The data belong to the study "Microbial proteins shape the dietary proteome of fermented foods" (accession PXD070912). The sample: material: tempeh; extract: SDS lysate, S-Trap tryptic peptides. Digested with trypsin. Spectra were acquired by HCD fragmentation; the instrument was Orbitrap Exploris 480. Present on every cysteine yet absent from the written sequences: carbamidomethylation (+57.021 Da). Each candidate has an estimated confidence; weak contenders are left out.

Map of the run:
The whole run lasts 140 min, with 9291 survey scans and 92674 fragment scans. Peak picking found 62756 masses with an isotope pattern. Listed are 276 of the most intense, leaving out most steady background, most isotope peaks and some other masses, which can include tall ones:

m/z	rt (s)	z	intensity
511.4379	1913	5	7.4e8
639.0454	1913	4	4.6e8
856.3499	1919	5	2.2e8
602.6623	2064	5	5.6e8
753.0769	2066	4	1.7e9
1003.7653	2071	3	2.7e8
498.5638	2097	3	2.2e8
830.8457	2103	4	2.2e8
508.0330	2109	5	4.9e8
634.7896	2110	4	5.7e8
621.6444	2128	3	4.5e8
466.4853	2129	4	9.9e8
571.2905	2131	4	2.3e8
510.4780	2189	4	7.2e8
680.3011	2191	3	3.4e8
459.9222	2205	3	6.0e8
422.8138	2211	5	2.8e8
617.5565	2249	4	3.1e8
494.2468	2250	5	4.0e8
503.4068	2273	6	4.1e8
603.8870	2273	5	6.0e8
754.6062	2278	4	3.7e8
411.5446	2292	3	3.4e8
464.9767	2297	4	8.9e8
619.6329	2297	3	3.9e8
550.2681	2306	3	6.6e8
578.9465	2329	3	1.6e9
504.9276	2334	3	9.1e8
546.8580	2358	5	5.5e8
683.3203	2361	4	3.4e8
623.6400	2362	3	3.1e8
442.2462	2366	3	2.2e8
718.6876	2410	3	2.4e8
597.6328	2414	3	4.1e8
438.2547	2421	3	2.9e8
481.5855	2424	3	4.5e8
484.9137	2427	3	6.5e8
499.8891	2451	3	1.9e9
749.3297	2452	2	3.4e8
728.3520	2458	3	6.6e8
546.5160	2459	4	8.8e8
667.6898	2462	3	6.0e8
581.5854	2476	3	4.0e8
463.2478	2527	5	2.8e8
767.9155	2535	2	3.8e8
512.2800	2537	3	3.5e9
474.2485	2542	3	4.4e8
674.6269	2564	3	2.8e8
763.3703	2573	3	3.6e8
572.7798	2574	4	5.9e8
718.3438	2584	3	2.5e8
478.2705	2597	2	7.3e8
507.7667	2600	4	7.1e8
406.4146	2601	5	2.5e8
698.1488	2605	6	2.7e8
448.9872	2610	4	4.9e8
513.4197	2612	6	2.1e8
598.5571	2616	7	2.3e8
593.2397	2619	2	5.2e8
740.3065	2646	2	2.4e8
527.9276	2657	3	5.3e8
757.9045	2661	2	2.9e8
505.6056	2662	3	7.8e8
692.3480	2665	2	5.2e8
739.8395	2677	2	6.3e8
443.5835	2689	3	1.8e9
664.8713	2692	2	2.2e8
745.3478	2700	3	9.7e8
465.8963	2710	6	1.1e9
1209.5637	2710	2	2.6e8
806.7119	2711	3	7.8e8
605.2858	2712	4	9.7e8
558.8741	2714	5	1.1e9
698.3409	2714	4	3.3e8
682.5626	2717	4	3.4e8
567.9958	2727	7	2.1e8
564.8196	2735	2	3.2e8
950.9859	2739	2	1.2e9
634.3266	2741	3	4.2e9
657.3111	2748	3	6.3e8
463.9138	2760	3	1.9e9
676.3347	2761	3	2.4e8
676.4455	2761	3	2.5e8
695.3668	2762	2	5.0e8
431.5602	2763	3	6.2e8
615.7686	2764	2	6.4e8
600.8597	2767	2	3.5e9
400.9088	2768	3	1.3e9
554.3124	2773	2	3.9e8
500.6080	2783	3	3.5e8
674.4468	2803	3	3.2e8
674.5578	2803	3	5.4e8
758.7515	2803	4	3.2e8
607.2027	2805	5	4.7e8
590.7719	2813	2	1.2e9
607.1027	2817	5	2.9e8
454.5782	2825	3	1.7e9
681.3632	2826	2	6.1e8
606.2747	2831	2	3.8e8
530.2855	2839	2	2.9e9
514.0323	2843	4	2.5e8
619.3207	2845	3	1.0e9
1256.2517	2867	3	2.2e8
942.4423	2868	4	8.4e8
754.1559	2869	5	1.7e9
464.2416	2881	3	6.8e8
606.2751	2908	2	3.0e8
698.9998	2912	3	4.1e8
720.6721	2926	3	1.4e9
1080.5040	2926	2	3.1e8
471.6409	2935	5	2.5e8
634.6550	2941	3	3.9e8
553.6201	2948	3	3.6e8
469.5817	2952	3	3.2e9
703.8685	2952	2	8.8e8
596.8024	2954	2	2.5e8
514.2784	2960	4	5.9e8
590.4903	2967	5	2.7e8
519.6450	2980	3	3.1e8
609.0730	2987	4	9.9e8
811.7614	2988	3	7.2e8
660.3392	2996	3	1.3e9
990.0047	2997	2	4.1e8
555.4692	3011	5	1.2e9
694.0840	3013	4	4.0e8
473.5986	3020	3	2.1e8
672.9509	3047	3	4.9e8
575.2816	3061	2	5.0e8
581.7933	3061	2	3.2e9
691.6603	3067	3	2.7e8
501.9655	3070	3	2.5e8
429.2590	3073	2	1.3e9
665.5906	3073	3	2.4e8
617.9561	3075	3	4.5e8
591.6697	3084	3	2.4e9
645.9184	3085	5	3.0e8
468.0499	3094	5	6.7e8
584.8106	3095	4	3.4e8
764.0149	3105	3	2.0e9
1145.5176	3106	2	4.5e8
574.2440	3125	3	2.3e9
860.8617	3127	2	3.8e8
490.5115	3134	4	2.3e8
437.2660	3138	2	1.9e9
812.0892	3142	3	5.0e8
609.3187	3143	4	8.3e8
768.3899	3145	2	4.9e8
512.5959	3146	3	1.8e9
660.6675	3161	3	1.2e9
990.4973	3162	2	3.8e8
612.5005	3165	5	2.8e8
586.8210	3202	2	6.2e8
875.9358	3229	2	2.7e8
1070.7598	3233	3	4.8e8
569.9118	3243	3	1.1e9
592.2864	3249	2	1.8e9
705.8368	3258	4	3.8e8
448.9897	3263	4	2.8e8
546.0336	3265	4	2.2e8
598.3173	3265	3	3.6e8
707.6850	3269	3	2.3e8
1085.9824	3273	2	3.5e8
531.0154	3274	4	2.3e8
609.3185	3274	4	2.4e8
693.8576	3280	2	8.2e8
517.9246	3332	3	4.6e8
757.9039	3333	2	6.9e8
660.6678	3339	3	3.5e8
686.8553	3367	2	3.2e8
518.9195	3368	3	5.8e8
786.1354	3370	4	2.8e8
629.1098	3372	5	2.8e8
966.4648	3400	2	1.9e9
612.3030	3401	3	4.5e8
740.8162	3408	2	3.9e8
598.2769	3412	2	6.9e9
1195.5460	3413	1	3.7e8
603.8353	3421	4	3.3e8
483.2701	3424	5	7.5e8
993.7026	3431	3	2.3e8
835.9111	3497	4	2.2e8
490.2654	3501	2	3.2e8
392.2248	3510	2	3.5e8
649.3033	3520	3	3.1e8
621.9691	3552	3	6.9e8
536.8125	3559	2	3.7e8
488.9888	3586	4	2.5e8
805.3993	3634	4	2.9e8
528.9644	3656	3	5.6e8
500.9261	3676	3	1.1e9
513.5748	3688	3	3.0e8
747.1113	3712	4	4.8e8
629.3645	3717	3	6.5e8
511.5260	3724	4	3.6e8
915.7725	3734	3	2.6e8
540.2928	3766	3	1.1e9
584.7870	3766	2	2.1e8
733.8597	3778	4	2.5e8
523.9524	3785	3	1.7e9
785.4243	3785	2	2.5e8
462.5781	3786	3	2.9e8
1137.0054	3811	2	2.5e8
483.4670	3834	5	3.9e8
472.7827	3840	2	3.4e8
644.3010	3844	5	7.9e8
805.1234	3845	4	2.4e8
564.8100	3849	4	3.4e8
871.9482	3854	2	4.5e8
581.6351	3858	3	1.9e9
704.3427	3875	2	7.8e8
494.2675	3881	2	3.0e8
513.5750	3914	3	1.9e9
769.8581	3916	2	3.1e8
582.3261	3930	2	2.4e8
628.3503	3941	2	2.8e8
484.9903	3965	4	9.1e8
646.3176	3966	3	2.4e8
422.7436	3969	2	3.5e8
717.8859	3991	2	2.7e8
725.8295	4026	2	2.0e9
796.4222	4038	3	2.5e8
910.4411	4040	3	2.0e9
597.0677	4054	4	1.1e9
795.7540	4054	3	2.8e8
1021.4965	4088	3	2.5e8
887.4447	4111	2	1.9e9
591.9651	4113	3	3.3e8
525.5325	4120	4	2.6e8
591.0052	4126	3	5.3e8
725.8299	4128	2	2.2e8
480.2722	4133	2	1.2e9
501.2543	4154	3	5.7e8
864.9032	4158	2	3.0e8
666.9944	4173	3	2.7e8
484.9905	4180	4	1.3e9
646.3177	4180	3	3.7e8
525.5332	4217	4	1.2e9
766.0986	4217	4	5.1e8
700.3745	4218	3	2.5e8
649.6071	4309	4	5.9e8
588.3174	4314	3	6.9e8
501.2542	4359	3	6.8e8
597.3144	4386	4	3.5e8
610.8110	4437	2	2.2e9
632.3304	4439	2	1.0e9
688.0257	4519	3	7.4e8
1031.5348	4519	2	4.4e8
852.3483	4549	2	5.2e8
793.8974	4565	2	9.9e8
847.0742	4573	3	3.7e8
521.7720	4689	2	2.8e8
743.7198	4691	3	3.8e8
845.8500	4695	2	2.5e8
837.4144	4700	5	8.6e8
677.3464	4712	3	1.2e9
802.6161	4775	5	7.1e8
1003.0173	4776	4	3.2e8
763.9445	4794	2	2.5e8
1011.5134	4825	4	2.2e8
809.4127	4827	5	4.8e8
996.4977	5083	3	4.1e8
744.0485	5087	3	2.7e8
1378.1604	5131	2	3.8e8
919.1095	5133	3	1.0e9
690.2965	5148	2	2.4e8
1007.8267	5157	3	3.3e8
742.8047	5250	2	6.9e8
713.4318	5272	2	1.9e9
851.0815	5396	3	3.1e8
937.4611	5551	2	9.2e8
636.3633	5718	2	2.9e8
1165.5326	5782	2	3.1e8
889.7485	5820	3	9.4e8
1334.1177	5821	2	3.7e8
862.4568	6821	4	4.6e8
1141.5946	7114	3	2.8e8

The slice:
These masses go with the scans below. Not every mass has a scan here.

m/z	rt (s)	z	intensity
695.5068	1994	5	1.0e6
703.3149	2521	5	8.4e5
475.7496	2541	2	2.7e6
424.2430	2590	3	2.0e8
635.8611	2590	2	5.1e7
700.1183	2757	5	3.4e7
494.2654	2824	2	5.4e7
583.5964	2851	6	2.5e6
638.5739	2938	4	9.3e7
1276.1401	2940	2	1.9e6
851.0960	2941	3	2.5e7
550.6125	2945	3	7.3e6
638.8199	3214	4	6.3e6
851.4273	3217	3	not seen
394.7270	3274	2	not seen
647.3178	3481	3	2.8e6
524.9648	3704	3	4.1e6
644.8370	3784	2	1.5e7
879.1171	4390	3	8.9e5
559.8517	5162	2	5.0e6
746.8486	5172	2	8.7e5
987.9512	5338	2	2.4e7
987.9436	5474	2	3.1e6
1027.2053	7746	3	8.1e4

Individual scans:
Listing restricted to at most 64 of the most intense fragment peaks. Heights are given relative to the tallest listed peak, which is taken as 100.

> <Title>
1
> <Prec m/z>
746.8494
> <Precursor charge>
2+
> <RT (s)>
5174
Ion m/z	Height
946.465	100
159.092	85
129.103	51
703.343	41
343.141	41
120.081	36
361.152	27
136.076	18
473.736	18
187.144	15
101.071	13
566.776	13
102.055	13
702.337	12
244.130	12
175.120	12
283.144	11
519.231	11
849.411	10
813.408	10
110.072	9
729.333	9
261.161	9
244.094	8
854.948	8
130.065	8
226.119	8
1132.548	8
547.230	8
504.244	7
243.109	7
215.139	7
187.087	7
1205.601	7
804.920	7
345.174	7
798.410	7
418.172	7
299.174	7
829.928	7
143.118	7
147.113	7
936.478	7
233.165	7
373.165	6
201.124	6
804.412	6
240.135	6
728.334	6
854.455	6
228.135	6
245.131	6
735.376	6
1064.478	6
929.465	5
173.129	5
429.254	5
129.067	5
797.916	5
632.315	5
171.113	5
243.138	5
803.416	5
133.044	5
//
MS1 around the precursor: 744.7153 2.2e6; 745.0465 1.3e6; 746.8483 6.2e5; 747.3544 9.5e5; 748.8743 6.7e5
Leading candidate: SSWWPFGGESKPQ [99%]
Explained peaks: 244.130 [y2]; 702.337 [y7]; 849.411 [y8]; 946.465 [y9]; 473.736 [y9++]; 1132.548 [y10]; 566.776 [y10++]; 361.152 [b3]; 547.230 [b4]; 129.067 [y1-H2O]; 226.119 [y2-H2O]; 343.141 [b3-H2O]; 244.094 [internal-GGE]; 245.131 [internal-PF]; 345.174 [internal-WW-CO]; 373.165 [internal-WW]; 101.071 [Q immonium]; 102.055 [E immonium]; 120.081 [F immonium]; 159.092 [W immonium]

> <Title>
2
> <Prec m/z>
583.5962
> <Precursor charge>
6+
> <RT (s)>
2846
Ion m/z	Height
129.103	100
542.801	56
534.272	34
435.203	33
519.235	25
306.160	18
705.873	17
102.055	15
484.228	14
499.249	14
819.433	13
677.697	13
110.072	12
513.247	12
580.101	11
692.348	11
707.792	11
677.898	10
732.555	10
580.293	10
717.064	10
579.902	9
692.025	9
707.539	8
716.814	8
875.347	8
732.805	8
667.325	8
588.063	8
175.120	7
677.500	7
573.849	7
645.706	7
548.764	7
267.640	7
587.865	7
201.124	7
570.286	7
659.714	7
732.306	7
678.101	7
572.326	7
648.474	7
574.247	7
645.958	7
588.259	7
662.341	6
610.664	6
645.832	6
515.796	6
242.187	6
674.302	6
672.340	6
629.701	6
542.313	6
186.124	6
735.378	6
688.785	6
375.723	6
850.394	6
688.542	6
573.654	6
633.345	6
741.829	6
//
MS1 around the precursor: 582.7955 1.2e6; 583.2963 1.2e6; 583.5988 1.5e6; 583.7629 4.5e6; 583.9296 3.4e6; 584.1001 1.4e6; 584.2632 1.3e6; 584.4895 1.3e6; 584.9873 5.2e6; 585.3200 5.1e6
Leading candidate: IKETVVGKDDDDDDDHGDGHGGLKDDDVVEMR [90%]
Explained peaks: 175.120 [y1]; 306.160 [y2]; 435.203 [y3]; 534.272 [y4]; 267.640 [y4++]; 633.345 [y5]; 667.325 [y12++]; 850.394 [y16++]; 242.187 [b2]; 102.055 [E immonium]; 110.072 [H immonium]

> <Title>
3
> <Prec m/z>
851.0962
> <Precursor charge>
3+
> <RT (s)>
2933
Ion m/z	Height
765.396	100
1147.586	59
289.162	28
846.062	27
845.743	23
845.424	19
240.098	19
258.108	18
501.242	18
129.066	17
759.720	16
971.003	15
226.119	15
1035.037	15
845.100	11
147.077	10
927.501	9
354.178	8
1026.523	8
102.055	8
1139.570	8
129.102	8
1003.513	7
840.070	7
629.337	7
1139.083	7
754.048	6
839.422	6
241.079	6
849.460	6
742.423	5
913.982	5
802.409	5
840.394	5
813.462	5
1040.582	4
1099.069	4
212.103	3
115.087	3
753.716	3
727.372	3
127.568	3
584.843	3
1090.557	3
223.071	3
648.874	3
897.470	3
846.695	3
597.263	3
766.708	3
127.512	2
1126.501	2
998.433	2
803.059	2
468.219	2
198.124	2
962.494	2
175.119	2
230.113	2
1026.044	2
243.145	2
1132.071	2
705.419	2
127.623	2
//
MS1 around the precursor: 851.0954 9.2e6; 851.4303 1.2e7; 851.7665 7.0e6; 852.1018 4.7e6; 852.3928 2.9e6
Leading candidate: EQPQQNECQIQKLNALKPDNR [99%]
Explained peaks: 175.119 [y1]; 289.162 [y2]; 501.242 [y4]; 629.337 [y5]; 742.423 [y6]; 813.462 [y7]; 927.501 [y8]; 1040.582 [y9]; 584.843 [y10++]; 648.874 [y11++]; 705.419 [y12++]; 849.460 [y14++]; 913.982 [y15++]; 971.003 [y16++]; 1035.037 [y17++]; 1099.069 [y18++]; 1147.586 [y19++]; 765.396 [y19+++]; 258.108 [b2]; 1132.071 [b19++]; 962.494 [y16-NH3++]; 1026.523 [y17-NH3++]; 1090.557 [y18-NH3++]; 1139.083 [y19-NH3++]; 240.098 [b2-H2O]; 241.079 [b2-NH3]; 102.055 [a1]; 230.113 [a2]; 845.100 [precursor-H2O+++]; 845.424 [precursor-NH3+++]; 198.124 [internal-QP-CO]; 226.119 [internal-QP]; 354.178 [internal-QPQ]; 468.219 [internal-PQQN]; 597.263 [internal-PQQNE]

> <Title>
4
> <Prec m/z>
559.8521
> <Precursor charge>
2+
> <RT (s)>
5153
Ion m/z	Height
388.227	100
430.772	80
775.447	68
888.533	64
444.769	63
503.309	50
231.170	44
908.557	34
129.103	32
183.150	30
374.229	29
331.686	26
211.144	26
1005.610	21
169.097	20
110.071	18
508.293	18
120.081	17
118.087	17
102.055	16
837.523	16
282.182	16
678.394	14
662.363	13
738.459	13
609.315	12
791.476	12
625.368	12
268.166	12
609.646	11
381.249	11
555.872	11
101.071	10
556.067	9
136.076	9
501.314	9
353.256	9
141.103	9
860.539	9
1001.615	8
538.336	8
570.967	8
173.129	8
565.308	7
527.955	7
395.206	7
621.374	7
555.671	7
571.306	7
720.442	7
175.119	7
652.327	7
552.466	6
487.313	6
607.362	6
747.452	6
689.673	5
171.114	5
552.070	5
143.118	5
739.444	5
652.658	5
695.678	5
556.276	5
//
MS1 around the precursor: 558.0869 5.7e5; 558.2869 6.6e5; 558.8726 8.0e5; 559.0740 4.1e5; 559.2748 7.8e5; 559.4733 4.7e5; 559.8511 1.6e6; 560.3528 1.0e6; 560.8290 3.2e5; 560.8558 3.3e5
Leading candidate: LPAVLSHGIIV [99%]
Explained peaks: 118.087 [y1]; 231.170 [y2]; 538.336 [y5]; 625.368 [y6]; 738.459 [y7]; 837.523 [y8]; 908.557 [y9]; 1005.610 [y10]; 503.309 [y10++]; 211.144 [b2]; 282.182 [b3]; 381.249 [b4]; 775.447 [b8]; 388.227 [b8++]; 888.533 [b9]; 444.769 [b9++]; 1001.615 [b10]; 501.314 [b10++]; 607.362 [y6-H2O]; 720.442 [y7-H2O]; 183.150 [a2]; 353.256 [a4]; 747.452 [a8]; 860.539 [a9]; 141.103 [internal-PA-CO]; 143.118 [internal-AV-CO]; 169.097 [internal-PA]; 171.114 [internal-AV]; 268.166 [internal-PAV]; 395.206 [internal-LSHG]; 110.071 [H immonium]

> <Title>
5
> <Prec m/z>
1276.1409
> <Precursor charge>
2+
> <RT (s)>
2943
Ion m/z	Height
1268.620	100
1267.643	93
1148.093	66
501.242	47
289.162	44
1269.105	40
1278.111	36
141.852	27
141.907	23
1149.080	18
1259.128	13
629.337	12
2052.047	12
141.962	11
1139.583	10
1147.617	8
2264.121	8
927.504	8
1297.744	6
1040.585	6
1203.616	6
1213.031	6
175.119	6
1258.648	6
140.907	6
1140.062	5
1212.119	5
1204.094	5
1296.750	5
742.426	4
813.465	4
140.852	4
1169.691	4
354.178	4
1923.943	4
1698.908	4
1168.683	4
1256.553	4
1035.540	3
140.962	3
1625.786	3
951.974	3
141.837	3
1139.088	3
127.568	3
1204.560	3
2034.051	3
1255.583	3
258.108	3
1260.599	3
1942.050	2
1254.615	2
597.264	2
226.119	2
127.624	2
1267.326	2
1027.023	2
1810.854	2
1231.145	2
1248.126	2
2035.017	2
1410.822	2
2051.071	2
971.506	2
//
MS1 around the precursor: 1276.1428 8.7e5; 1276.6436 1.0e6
Same neutral mass as scan 3, at another charge and at about the same time. Recurring here: that scan's y1, y2, y4, y5, y6, y7, y8 and y9.
Leading candidate: EQPQQNECQIQKLNALKPDNR [99%]
Explained peaks: 175.119 [y1]; 289.162 [y2]; 501.242 [y4]; 629.337 [y5]; 742.426 [y6]; 813.465 [y7]; 927.504 [y8]; 1040.585 [y9]; 1168.683 [y10]; 1296.750 [y11]; 258.108 [b2]; 2052.047 [y17-NH3]; 1139.088 [y19-NH3++]; 1267.643 [precursor-NH3++]; 354.178 [internal-QPQ]; 597.264 [internal-PQQNE]; 1169.691 [y10 iso1]; 1297.744 [y11 iso1]

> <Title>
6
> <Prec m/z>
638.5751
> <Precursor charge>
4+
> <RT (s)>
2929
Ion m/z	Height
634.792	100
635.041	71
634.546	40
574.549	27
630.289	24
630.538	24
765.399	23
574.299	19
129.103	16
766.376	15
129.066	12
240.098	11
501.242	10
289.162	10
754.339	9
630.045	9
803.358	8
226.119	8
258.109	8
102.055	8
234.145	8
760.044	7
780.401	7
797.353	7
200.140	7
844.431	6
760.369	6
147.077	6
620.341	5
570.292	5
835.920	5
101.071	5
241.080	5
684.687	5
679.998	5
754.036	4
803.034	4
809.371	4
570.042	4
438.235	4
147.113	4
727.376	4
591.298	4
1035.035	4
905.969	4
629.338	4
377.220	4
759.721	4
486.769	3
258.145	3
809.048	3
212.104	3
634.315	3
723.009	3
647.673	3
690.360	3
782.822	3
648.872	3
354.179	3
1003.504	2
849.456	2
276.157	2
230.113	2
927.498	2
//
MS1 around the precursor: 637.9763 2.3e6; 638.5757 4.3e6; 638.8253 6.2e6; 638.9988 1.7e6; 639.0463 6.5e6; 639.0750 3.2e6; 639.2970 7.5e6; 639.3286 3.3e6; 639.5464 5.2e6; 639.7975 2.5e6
Same neutral mass as scan 5, at another charge and at about the same time. The peaks in common include that scan's b2, y2, y4, y5 and y8.
Leading candidate: EQPQQNECQIQKLNALKPDNR [90%]
Explained peaks: 289.162 [y2]; 501.242 [y4]; 629.338 [y5]; 927.498 [y8]; 648.872 [y11++]; 849.456 [y14++]; 647.673 [y16+++]; 1035.035 [y17++]; 690.360 [y17+++]; 765.399 [y19+++]; 574.299 [y19++++]; 258.109 [b2]; 240.098 [b2-H2O]; 241.080 [b2-NH3]; 102.055 [a1]; 230.113 [a2]; 634.315 [precursor-NH3++++]; 101.071 [Q immonium]; 574.549 [y19++++ iso1]

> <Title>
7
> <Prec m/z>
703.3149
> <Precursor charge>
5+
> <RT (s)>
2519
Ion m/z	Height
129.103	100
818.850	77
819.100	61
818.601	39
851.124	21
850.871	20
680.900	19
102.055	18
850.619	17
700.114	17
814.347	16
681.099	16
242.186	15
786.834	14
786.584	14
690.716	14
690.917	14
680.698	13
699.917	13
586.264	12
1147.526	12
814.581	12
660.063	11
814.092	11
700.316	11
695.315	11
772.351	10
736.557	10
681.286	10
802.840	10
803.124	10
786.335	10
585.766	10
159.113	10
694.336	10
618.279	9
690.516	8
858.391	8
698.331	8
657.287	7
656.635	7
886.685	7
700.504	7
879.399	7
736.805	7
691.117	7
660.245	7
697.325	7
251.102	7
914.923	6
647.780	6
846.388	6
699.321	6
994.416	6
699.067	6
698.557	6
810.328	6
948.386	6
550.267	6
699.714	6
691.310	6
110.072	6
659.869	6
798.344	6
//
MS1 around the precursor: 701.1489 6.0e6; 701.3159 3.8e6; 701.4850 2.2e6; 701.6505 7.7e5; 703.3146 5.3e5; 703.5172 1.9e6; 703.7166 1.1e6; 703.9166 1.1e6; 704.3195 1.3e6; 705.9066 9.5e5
Relative to scan 2, the neutral mass is about 16.00 Da heavier. The peaks in common include scan 2's b2. Moved by the same mass, divided by the ion's charge: scan 2's y4 to 550.267, y16++ to 858.391.
Leading candidate: IKETVVGKDDDDDDDHGDGHGGLKDDDVVEM(ox)R [90%]
Explained peaks: 550.267 [y4]; 879.399 [y7]; 994.416 [y8]; 772.351 [y14++]; 858.391 [y16++]; 618.279 [y17+++]; 886.685 [y24+++]; 948.386 [y26+++]; 680.698 [y31^5]; 242.186 [b2]; 657.287 [b18+++]; 690.516 [precursor-CH4SO^5]; 699.714 [precursor-H2O^5]; 699.917 [precursor-NH3^5]; 102.055 [E immonium]; 110.072 [H immonium]; 680.900 [y31^5 iso1]; 681.099 [y31^5 iso2]; 690.716 [precursor-CH4SO^5 iso1]; 690.917 [precursor-CH4SO^5 iso2]; 691.117 [precursor-CH4SO^5 iso3]; 700.114 [precursor-NH3^5 iso1]; 700.316 [precursor-NH3^5 iso2]

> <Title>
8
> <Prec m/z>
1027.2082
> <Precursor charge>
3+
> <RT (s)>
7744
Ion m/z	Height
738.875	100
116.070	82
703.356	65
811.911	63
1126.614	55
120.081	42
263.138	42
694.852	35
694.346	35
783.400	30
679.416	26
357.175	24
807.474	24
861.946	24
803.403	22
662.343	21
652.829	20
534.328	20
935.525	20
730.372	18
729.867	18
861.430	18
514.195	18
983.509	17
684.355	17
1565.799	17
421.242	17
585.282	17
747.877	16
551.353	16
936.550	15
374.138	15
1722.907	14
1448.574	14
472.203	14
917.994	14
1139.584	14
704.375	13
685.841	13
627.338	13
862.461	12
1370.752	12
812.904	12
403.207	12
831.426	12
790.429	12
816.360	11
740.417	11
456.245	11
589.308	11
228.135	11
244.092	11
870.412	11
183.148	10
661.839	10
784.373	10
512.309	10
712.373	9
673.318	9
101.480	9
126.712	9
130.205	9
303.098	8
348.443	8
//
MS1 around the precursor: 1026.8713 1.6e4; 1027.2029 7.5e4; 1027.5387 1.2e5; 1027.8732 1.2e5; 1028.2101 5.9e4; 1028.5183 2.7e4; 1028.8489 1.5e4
Leading candidate: QPLVIQGAGAGNDTTAAGVLADIVDIQDLFP [60%]
Explained peaks: 116.070 [y1]; 263.138 [y2]; 551.353 [b5]; 679.416 [b6]; 807.474 [b8]; 935.525 [b10]; 1565.799 [b17]; 421.242 [b4-NH3]; 534.328 [b5-NH3]; 228.135 [internal-AGV]; 357.175 [internal-DIQ]; 456.245 [internal-VDIQ]; 472.203 [internal-DIQD]; 120.081 [F immonium]

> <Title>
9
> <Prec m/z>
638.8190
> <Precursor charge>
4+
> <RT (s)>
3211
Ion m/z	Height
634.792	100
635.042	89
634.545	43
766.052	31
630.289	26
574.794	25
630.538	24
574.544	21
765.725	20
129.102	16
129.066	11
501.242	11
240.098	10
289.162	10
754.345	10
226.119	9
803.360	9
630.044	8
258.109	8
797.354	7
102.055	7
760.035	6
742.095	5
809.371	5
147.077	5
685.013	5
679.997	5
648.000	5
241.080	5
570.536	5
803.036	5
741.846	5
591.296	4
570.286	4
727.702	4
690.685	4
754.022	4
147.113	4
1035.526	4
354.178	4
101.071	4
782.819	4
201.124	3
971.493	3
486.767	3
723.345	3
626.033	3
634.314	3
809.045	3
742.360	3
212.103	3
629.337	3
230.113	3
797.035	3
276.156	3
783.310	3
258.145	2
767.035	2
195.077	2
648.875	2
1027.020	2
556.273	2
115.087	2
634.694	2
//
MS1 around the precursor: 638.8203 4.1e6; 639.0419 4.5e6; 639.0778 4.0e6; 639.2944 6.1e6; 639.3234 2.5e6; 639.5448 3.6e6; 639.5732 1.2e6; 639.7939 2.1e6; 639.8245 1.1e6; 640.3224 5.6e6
Relative to scan 6, the neutral mass is about 0.98 Da heavier. Shared peaks include that scan's b2, y2, y4, y5 and y11++. Moved by the same mass, divided by the ion's charge: scan 6's y16+++ to 648.000, y17++ to 1035.526, y17+++ to 690.685, y19+++ to 765.725, y19++++ to 574.544.
Leading candidate: EQPQQN(deam)ECQIQKLNALKPDNR [55%] / EQPQQNECQ(deam)IQKLNALKPDNR [15%]
The doubt is over which residue is modified.
Explained peaks for the first candidate: 289.162 [y2]; 501.242 [y4]; 629.337 [y5]; 648.875 [y11++]; 971.493 [y16++]; 648.000 [y16+++]; 1035.526 [y17++]; 690.685 [y17+++]; 765.725 [y19+++]; 574.544 [y19++++]; 258.109 [b2]; 1027.020 [y17-NH3++]; 240.098 [b2-H2O]; 241.080 [b2-NH3]; 102.055 [a1]; 230.113 [a2]; 634.314 [precursor-H2O++++]; 101.071 [Q immonium]; 574.794 [y19++++ iso1]

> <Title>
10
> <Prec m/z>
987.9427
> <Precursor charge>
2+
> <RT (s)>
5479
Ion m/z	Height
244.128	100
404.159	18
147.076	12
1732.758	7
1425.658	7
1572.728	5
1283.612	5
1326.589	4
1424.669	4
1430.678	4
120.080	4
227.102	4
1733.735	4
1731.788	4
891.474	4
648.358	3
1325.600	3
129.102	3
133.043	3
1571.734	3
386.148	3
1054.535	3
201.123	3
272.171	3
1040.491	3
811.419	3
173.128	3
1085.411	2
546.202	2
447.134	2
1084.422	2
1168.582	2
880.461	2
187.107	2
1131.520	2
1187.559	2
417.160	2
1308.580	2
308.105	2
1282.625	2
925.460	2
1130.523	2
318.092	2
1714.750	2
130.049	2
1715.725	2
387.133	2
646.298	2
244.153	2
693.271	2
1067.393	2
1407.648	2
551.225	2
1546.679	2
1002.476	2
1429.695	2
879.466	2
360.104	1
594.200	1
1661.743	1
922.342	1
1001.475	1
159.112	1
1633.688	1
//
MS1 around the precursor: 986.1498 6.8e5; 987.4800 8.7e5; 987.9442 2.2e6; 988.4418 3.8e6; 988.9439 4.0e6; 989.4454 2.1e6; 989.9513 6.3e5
Leading candidate: VSDDEFNNYKLVFCPQ [99%]
Explained peaks: 147.076 [y1]; 244.128 [y2]; 404.159 [y3]; 551.225 [y4]; 891.474 [y7]; 1054.535 [y8]; 1168.582 [y9]; 1282.625 [y10]; 1429.695 [y11]; 187.107 [b2]; 417.160 [b4]; 546.202 [b5]; 693.271 [b6]; 1084.422 [b9]; 1325.600 [b11]; 1424.669 [b12]; 1571.734 [b13]; 130.049 [y1-NH3]; 227.102 [y2-NH3]; 386.148 [y3-H2O]; 387.133 [y3-NH3]; 1067.393 [b9-NH3]; 1308.580 [b11-NH3]; 1407.648 [b12-NH3]; 1714.750 [b14-NH3]; 159.112 [a2]; 308.105 [internal-FC]; 318.092 [internal-SDD]; 360.104 [internal-DDE]; 447.134 [internal-SDDE]; 120.080 [F immonium]; 133.043 [C(cam) immonium]; 1572.728 [b13 iso1]

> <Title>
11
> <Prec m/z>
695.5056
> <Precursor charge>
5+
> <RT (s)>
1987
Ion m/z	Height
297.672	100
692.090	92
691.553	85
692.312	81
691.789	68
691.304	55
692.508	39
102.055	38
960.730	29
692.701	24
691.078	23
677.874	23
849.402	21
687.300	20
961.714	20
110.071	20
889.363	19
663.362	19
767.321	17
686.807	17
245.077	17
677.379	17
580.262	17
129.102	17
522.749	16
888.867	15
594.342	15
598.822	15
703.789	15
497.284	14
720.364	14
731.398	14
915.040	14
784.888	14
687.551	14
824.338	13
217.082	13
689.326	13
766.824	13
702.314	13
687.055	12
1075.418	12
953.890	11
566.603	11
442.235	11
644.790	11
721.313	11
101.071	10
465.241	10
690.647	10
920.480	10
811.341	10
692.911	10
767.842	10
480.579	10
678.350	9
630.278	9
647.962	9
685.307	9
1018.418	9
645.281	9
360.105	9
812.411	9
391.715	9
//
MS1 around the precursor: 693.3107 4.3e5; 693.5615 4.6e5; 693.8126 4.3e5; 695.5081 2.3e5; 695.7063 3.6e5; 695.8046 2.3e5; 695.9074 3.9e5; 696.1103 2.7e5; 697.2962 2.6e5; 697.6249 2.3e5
Leading candidate: RPSHGKHEDDEDEDEEEDQPRPDHPPQRP [99%]
Explained peaks: 497.284 [y4]; 594.342 [y5]; 297.672 [y5++]; 731.398 [y6]; 598.822 [y10++]; 442.235 [y11+++]; 720.364 [y12++]; 480.579 [y12+++]; 784.888 [y13++]; 849.402 [y14++]; 566.603 [y14+++]; 647.962 [y16+++]; 663.362 [b6]; 465.241 [b8++]; 522.749 [b9++]; 580.262 [b10++]; 644.790 [b11++]; 766.824 [b13++]; 824.338 [b14++]; 888.867 [b15++]; 1075.418 [b18++]; 915.040 [b23+++]; 960.730 [b24+++]; 391.715 [b7-H2O++]; 217.082 [internal-ED-CO]; 245.077 [internal-ED]; 360.105 [internal-EDD]; 101.071 [Q immonium]; 102.055 [E immonium]; 110.071 [H immonium]; 767.321 [b13++ iso1]; 889.363 [b15++ iso1]

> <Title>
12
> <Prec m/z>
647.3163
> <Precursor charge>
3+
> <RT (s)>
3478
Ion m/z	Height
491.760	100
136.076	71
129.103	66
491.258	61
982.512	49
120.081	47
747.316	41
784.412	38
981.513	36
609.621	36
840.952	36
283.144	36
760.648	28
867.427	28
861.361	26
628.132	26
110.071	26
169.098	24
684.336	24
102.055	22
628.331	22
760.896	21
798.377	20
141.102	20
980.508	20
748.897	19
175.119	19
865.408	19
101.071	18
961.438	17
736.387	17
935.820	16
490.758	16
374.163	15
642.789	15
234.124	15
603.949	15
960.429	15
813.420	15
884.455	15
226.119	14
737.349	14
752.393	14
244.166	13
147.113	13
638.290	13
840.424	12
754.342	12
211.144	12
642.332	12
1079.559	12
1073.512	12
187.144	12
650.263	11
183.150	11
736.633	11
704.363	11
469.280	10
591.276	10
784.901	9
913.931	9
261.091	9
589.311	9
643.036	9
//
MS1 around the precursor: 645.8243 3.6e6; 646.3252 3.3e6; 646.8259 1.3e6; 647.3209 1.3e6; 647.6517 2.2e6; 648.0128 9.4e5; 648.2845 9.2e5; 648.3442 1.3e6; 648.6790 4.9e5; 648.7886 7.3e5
Leading candidate: IPAGTTYYLVNPHDHQN [99%]
Explained peaks: 650.263 [y5]; 747.316 [y6]; 374.163 [y6++]; 861.361 [y7]; 960.429 [y8]; 1073.512 [y9]; 865.408 [y15++]; 913.931 [y16++]; 609.621 [y16+++]; 211.144 [b2]; 704.363 [b7]; 867.427 [b8]; 980.508 [b9]; 183.150 [a2]; 226.119 [internal-PAG]; 591.276 [internal-PAGTTY]; 101.071 [Q immonium]; 110.071 [H immonium]; 136.076 [Y immonium]; 961.438 [y8 iso1]

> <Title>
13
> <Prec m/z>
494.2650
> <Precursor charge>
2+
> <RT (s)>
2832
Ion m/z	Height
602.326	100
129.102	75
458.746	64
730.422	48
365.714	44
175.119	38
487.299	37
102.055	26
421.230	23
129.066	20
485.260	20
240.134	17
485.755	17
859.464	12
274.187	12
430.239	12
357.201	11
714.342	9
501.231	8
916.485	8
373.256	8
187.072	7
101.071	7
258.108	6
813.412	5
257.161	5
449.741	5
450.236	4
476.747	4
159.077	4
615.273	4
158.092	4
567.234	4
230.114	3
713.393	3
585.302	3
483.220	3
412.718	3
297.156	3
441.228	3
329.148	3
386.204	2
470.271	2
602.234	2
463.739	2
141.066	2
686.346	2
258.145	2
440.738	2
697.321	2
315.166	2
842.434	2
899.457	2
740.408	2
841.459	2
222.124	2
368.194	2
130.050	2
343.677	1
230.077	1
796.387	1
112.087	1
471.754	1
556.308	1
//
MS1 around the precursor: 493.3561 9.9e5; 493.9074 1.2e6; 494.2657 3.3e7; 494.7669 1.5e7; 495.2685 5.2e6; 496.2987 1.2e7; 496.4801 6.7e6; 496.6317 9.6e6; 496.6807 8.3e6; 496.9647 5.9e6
Leading candidate: AGEKDNVVR [99%]
Explained peaks: 175.119 [y1]; 274.187 [y2]; 373.256 [y3]; 487.299 [y4]; 602.326 [y5]; 730.422 [y6]; 365.714 [y6++]; 859.464 [y7]; 430.239 [y7++]; 916.485 [y8]; 458.746 [y8++]; 129.066 [b2]; 258.108 [b3]; 386.204 [b4]; 501.231 [b5]; 615.273 [b6]; 714.342 [b7]; 813.412 [b8]; 158.092 [y1-NH3]; 257.161 [y2-NH3]; 470.271 [y4-NH3]; 585.302 [y5-NH3]; 713.393 [y6-NH3]; 357.201 [y6-NH3++]; 841.459 [y7-H2O]; 842.434 [y7-NH3]; 421.230 [y7-H2O++]; 899.457 [y8-NH3]; 449.741 [y8-H2O++]; 450.236 [y8-NH3++]; 368.194 [b4-H2O]; 483.220 [b5-H2O]; 697.321 [b7-NH3]; 796.387 [b8-NH3]; 101.071 [a2]; 230.114 [a3]; 686.346 [a7]; 485.260 [precursor-H2O++]; 485.755 [precursor-NH3++]; 159.077 [internal-GE-CO]; 187.072 [internal-GE]; 230.077 [internal-DN]; 240.134 [internal-EK-H2O]; 258.145 [internal-EK]; 297.156 [internal-GEK-H2O]; 315.166 [internal-GEK]; 329.148 [internal-DNV]; 102.055 [E immonium]; 112.087 [R-NH3 immonium]

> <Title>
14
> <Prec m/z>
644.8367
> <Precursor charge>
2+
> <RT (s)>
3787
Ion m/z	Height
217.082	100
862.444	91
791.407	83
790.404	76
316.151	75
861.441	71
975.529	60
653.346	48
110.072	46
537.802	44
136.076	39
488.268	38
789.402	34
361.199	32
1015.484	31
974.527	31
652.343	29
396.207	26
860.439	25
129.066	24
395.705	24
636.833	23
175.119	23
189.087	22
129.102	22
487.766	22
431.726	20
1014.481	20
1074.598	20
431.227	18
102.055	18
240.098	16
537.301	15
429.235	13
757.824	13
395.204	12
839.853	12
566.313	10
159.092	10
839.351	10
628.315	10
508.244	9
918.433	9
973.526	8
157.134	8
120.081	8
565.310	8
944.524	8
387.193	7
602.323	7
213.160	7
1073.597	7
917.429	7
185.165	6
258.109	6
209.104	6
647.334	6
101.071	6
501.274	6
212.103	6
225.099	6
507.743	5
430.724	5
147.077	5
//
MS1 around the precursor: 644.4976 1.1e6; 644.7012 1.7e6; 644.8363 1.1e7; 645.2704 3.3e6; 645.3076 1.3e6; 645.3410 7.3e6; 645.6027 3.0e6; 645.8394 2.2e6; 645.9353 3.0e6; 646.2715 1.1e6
Leading candidate: SEVLAHSYNLR [99%]
Explained peaks: 175.119 [y1]; 565.310 [y4]; 652.343 [y5]; 789.402 [y6]; 395.204 [y6++]; 860.439 [y7]; 430.724 [y7++]; 973.526 [y8]; 217.082 [b2]; 316.151 [b3]; 429.235 [b4]; 189.087 [a2]; 102.055 [E immonium]; 110.072 [H immonium]; 136.076 [Y immonium]

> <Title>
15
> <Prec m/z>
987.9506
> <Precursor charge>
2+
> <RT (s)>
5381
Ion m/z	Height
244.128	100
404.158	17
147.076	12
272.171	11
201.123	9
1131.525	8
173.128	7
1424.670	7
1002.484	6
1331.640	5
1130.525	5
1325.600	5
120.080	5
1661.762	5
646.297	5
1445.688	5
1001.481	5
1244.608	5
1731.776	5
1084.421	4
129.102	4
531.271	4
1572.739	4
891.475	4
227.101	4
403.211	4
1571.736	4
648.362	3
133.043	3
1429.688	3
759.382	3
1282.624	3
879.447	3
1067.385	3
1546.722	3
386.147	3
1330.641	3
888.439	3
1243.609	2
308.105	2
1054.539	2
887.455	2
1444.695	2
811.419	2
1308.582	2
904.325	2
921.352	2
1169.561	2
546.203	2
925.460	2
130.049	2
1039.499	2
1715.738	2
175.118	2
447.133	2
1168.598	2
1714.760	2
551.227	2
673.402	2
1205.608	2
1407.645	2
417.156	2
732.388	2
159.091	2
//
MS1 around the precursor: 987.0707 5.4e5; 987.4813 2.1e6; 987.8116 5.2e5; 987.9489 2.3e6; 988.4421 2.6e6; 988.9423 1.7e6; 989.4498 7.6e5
The same precursor as scan 10, but 2 min earlier. The peaks in common include scan 10's y1, y2, y3, y4, y7, y8, y10 and y11.
Leading candidate: VSDDEFNNYKLVFCPQ [99%]
Explained peaks: 147.076 [y1]; 244.128 [y2]; 404.158 [y3]; 551.227 [y4]; 891.475 [y7]; 1054.539 [y8]; 1282.624 [y10]; 1429.688 [y11]; 546.203 [b5]; 921.352 [b8]; 1084.421 [b9]; 1325.600 [b11]; 1424.670 [b12]; 1571.736 [b13]; 1731.776 [b14]; 130.049 [y1-NH3]; 227.101 [y2-NH3]; 386.147 [y3-H2O]; 904.325 [b8-NH3]; 1067.385 [b9-NH3]; 1308.582 [b11-NH3]; 1407.645 [b12-NH3]; 308.105 [internal-FC]; 447.133 [internal-SDDE]; 120.080 [F immonium]; 133.043 [C(cam) immonium]; 1572.739 [b13 iso1]

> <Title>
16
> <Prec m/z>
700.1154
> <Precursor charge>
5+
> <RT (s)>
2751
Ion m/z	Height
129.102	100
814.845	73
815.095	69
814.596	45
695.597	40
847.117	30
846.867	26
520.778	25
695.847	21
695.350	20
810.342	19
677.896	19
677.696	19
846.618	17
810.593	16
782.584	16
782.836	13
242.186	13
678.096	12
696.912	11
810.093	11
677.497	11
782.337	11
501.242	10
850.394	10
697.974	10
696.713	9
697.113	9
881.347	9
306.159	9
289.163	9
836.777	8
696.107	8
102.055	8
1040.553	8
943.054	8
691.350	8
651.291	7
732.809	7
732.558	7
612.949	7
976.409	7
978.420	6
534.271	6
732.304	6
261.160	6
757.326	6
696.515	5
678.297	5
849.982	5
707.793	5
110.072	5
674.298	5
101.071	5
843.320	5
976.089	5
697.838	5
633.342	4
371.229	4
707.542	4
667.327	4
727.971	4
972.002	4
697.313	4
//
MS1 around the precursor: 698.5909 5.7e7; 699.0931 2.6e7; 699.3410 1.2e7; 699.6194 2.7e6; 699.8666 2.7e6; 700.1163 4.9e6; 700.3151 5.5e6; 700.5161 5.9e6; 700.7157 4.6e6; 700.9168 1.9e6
The same neutral mass as scan 2, at another charge, but 2 min earlier. The peaks in common include that scan's b2, y2, y4, y5, y12++ and y16++.
Leading candidate: IKETVVGKDDDDDDDHGDGHGGLKDDDVVEMR [90%]
Explained peaks: 306.159 [y2]; 534.271 [y4]; 633.342 [y5]; 978.420 [y8]; 667.327 [y12++]; 850.394 [y16++]; 612.949 [y17+++]; 651.291 [y18+++]; 727.971 [y20+++]; 881.347 [y24+++]; 943.054 [y26+++]; 677.497 [y31^5]; 242.186 [b2]; 371.229 [b3]; 976.409 [b18-H2O++]; 696.515 [precursor-H2O^5]; 696.713 [precursor-NH3^5]; 102.055 [E immonium]; 110.072 [H immonium]; 677.696 [y31^5 iso1]; 677.896 [y31^5 iso2]; 678.096 [y31^5 iso3]; 696.912 [precursor-NH3^5 iso1]; 697.113 [precursor-NH3^5 iso2]; 697.313 [precursor-NH3^5 iso3]

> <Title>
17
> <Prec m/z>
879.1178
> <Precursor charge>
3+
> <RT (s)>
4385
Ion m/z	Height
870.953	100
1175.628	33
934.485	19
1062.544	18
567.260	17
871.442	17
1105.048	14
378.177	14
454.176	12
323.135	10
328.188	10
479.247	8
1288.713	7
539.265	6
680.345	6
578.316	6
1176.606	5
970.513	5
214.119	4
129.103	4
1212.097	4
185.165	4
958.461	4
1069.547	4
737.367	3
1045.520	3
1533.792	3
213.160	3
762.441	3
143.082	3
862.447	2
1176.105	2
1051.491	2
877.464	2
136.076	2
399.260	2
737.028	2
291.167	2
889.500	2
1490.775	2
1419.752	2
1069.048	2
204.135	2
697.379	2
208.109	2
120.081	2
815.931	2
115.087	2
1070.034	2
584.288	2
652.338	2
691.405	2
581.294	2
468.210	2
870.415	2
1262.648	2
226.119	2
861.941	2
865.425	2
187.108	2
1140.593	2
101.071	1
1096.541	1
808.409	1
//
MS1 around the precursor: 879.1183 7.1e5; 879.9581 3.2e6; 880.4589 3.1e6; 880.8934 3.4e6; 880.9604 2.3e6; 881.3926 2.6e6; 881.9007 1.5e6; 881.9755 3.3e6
Leading candidate: AAAAGGVTTVVDMPLNNYPTTVSKEK isolated at M+1 [35%]
Explained peaks: 691.405 [y6]; 889.500 [y8]; 1490.775 [y13]; 1069.048 [y19++]; 143.082 [b2]; 214.119 [b3]; 129.103 [y1-H2O]; 1262.648 [y11-H2O]; 115.087 [a2]; 136.076 [Y immonium]; 1069.547 [y19++ iso1]

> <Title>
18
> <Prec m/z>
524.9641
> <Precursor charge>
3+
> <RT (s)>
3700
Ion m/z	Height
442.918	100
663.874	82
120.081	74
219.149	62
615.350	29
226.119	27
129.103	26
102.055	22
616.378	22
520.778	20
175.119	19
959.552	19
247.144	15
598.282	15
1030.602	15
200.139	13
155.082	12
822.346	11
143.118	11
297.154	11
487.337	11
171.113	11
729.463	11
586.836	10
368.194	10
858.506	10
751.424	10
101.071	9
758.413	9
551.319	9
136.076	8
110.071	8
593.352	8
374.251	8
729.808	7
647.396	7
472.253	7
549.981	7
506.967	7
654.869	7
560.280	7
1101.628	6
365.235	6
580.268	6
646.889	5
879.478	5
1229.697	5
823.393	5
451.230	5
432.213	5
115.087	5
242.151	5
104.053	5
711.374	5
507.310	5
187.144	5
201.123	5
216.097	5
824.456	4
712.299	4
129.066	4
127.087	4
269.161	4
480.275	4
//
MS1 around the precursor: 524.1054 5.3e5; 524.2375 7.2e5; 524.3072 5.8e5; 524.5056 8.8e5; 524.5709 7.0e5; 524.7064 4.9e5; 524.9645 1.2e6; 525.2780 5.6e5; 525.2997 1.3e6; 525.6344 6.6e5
Leading candidate: FVPGAAATEIELAKR [99%]
Explained peaks: 175.119 [y1]; 374.251 [y3]; 487.337 [y4]; 616.378 [y5]; 729.463 [y6]; 365.235 [y6++]; 858.506 [y7]; 959.552 [y8]; 1101.628 [y10]; 551.319 [y10++]; 586.836 [y11++]; 1229.697 [y12]; 615.350 [y12++]; 663.874 [y13++]; 442.918 [y13+++]; 247.144 [b2]; 472.253 [b5]; 654.869 [y13-H2O++]; 219.149 [a2]; 101.071 [internal-GA-CO]; 127.087 [internal-PG-CO]; 129.066 [internal-GA]; 155.082 [internal-PG]; 200.139 [internal-AK]; 226.119 [internal-PGA]; 297.154 [internal-PGAA]; 368.194 [internal-PGAAA]; 102.055 [E immonium]; 120.081 [F immonium]

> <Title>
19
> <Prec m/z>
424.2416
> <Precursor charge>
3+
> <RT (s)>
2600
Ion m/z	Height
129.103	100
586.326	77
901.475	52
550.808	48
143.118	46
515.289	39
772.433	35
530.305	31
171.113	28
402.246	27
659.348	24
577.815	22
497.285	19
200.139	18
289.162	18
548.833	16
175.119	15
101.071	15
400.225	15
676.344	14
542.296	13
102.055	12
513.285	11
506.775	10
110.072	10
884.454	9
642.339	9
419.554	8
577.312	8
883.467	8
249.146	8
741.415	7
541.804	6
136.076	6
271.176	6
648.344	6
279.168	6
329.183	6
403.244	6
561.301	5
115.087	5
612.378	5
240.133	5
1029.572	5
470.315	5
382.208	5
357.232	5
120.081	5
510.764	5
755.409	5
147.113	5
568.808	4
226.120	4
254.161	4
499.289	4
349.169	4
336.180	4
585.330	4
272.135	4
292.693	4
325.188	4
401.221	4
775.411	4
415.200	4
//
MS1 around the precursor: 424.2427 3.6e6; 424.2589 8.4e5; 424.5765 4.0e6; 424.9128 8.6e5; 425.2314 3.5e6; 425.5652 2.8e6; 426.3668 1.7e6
Leading candidate: VAAKELEQLNR [99%]
Explained peaks: 175.119 [y1]; 289.162 [y2]; 402.246 [y3]; 530.305 [y4]; 659.348 [y5]; 772.433 [y6]; 901.475 [y7]; 1029.572 [y8]; 515.289 [y8++]; 550.808 [y9++]; 586.326 [y10++]; 171.113 [b2]; 499.289 [b5]; 612.378 [b6]; 741.415 [b7]; 272.135 [y2-NH3]; 755.409 [y6-NH3]; 883.467 [y7-H2O]; 884.454 [y7-NH3]; 506.775 [y8-NH3++]; 541.804 [y9-H2O++]; 542.296 [y9-NH3++]; 577.815 [y10-NH3++]; 143.118 [a2]; 200.139 [internal-AK]; 271.176 [internal-AAK]; 329.183 [internal-AKE]; 101.071 [Q immonium]; 102.055 [E immonium]

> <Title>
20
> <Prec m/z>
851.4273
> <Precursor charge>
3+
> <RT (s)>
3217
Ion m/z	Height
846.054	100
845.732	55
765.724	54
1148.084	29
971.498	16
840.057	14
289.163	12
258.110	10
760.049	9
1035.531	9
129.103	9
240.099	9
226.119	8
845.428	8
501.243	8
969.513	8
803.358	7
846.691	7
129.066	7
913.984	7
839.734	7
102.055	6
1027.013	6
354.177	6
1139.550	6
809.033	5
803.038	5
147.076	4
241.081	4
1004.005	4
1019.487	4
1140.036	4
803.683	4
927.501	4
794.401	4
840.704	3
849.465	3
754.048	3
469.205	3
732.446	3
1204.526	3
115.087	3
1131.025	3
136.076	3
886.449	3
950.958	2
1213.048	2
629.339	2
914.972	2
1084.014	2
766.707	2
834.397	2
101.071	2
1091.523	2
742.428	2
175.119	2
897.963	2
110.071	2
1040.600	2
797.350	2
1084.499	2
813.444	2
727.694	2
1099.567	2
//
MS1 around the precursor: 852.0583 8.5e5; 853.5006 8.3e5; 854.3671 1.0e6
Relative to scan 6, this peptide measures about 0.99 Da heavier. Recurring here: scan 6's b2, y2, y4, y5, y8 and y14++. Shifted by that mass, divided by the ion's charge: scan 6's y17++ to 1035.531, y19+++ to 765.724.
Leading candidate: EQPQQN(deam)ECQIQKLNALKPDNR [98%]
Explained peaks: 175.119 [y1]; 289.163 [y2]; 501.243 [y4]; 629.339 [y5]; 742.428 [y6]; 927.501 [y8]; 1040.600 [y9]; 849.465 [y14++]; 913.984 [y15++]; 971.498 [y16++]; 1035.531 [y17++]; 1099.567 [y18++]; 1148.084 [y19++]; 765.724 [y19+++]; 258.110 [b2]; 1027.013 [y17-NH3++]; 240.099 [b2-H2O]; 241.081 [b2-NH3]; 102.055 [a1]; 845.428 [precursor-H2O+++]; 354.177 [internal-QPQ]; 469.205 [internal-PQQN(deam)]; 101.071 [Q immonium]

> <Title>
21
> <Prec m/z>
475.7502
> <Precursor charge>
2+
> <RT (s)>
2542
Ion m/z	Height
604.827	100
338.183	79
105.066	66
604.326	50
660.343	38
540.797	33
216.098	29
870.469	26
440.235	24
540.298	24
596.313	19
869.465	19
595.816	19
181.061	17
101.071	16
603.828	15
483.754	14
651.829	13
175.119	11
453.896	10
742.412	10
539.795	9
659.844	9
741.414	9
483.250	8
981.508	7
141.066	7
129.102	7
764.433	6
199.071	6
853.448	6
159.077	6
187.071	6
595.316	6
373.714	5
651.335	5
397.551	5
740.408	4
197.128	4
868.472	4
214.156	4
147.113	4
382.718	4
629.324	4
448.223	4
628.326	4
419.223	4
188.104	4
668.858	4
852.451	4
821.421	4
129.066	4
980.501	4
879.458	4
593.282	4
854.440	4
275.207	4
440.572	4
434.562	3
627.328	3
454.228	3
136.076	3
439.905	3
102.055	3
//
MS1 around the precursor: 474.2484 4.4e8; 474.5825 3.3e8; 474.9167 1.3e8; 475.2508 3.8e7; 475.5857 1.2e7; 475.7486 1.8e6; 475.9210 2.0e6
Leading candidate: ADENFVKK [35%]
Explained peaks: 147.113 [y1]; 275.207 [y2]; 764.433 [y6]; 382.718 [y6++]; 879.458 [y7]; 440.235 [y7++]; 187.071 [b2]; 129.102 [y1-H2O]; 373.714 [y6-H2O++]; 159.077 [a2]; 102.055 [E immonium]

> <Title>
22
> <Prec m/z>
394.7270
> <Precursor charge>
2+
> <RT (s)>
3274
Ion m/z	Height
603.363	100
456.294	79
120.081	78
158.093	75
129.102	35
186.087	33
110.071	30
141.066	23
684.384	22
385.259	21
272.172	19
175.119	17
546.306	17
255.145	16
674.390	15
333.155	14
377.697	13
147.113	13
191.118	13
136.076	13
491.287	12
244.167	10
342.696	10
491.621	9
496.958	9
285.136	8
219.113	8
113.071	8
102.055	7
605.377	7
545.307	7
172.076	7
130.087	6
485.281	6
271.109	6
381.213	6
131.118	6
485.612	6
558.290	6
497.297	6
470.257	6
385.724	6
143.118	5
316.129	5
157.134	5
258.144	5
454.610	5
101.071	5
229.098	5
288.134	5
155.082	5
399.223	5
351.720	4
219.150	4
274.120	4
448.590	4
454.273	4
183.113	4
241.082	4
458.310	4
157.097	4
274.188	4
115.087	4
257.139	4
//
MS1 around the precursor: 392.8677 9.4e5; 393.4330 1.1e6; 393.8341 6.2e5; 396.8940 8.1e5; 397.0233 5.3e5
Leading candidate: NAFALPR [99%]
Explained peaks: 175.119 [y1]; 272.172 [y2]; 385.259 [y3]; 456.294 [y4]; 603.363 [y5]; 186.087 [b2]; 333.155 [b3]; 255.145 [y2-NH3]; 316.129 [b3-NH3]; 158.093 [a2]; 385.724 [precursor-H2O++]; 191.118 [internal-AF-CO]; 219.113 [internal-AF]; 120.081 [F immonium]

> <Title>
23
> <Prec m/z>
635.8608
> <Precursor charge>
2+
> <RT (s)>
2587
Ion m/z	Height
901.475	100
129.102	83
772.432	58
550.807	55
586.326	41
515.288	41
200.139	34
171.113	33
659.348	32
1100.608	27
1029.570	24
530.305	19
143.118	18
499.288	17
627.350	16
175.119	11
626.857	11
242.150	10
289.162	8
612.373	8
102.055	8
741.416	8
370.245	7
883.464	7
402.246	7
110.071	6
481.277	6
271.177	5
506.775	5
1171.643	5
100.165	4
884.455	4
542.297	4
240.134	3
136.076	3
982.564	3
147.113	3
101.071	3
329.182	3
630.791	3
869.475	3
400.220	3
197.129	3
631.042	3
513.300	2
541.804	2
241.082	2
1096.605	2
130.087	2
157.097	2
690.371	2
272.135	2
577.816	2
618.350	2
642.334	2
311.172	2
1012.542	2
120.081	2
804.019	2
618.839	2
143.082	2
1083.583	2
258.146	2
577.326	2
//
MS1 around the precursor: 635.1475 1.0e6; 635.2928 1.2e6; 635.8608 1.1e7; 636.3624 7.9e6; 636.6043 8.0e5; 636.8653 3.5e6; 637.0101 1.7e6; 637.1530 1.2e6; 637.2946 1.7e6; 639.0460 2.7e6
The same neutral mass as scan 19, in a different charge state and at about the same time. Recurring here: scan 19's y4, y5, y6, y7, y8, y8++, y9++ and y10++.
Leading candidate: VAAKELEQLNR [99%]
Explained peaks: 175.119 [y1]; 289.162 [y2]; 402.246 [y3]; 530.305 [y4]; 659.348 [y5]; 772.432 [y6]; 901.475 [y7]; 1029.570 [y8]; 515.288 [y8++]; 1100.608 [y9]; 550.807 [y9++]; 1171.643 [y10]; 586.326 [y10++]; 171.113 [b2]; 242.150 [b3]; 370.245 [b4]; 499.288 [b5]; 612.373 [b6]; 741.416 [b7]; 869.475 [b8]; 982.564 [b9]; 1096.605 [b10]; 272.135 [y2-NH3]; 883.464 [y7-H2O]; 884.455 [y7-NH3]; 1012.542 [y8-NH3]; 506.775 [y8-NH3++]; 1083.583 [y9-NH3]; 541.804 [y9-H2O++]; 542.297 [y9-NH3++]; 577.326 [y10-H2O++]; 577.816 [y10-NH3++]; 481.277 [b5-H2O]; 143.118 [a2]; 626.857 [precursor-H2O++]; 627.350 [precursor-NH3++]; 143.082 [internal-AA]; 200.139 [internal-AK]; 240.134 [internal-KE-H2O]; 258.146 [internal-KE]; 271.177 [internal-AAK]; 311.172 [internal-AKE-H2O]; 329.182 [internal-AKE]; 400.220 [internal-AAKE]; 101.071 [Q immonium]; 102.055 [E immonium]

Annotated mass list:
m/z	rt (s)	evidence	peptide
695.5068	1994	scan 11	RPSHGKHEDDEDEDEEEDQPRPDHPPQRP
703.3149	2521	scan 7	IKETVVGKDDDDDDDHGDGHGGLKDDDVVEM(ox)R
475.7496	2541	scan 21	ADENFVKK (only a guess)
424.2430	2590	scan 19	VAAKELEQLNR
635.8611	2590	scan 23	VAAKELEQLNR
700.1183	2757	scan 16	IKETVVGKDDDDDDDHGDGHGGLKDDDVVEMR
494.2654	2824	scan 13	AGEKDNVVR
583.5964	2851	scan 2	IKETVVGKDDDDDDDHGDGHGGLKDDDVVEMR
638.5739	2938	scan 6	EQPQQNECQIQKLNALKPDNR
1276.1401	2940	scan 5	EQPQQNECQIQKLNALKPDNR
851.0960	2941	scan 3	EQPQQNECQIQKLNALKPDNR
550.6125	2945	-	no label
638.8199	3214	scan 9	EQPQQN(deam)ECQIQKLNALKPDNR (uncertain)
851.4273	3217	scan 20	EQPQQN(deam)ECQIQKLNALKPDNR
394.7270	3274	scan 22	NAFALPR
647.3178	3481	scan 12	IPAGTTYYLVNPHDHQN
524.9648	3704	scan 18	FVPGAAATEIELAKR
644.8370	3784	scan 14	SEVLAHSYNLR
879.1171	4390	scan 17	AAAAGGVTTVVDMPLNNYPTTVSKEK isolated at M+1 (only a guess)
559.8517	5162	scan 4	LPAVLSHGIIV
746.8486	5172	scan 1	SSWWPFGGESKPQ
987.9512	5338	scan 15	VSDDEFNNYKLVFCPQ
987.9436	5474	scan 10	VSDDEFNNYKLVFCPQ
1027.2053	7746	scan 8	QPLVIQGAGAGNDTTAAGVLADIVDIQDLFP (uncertain)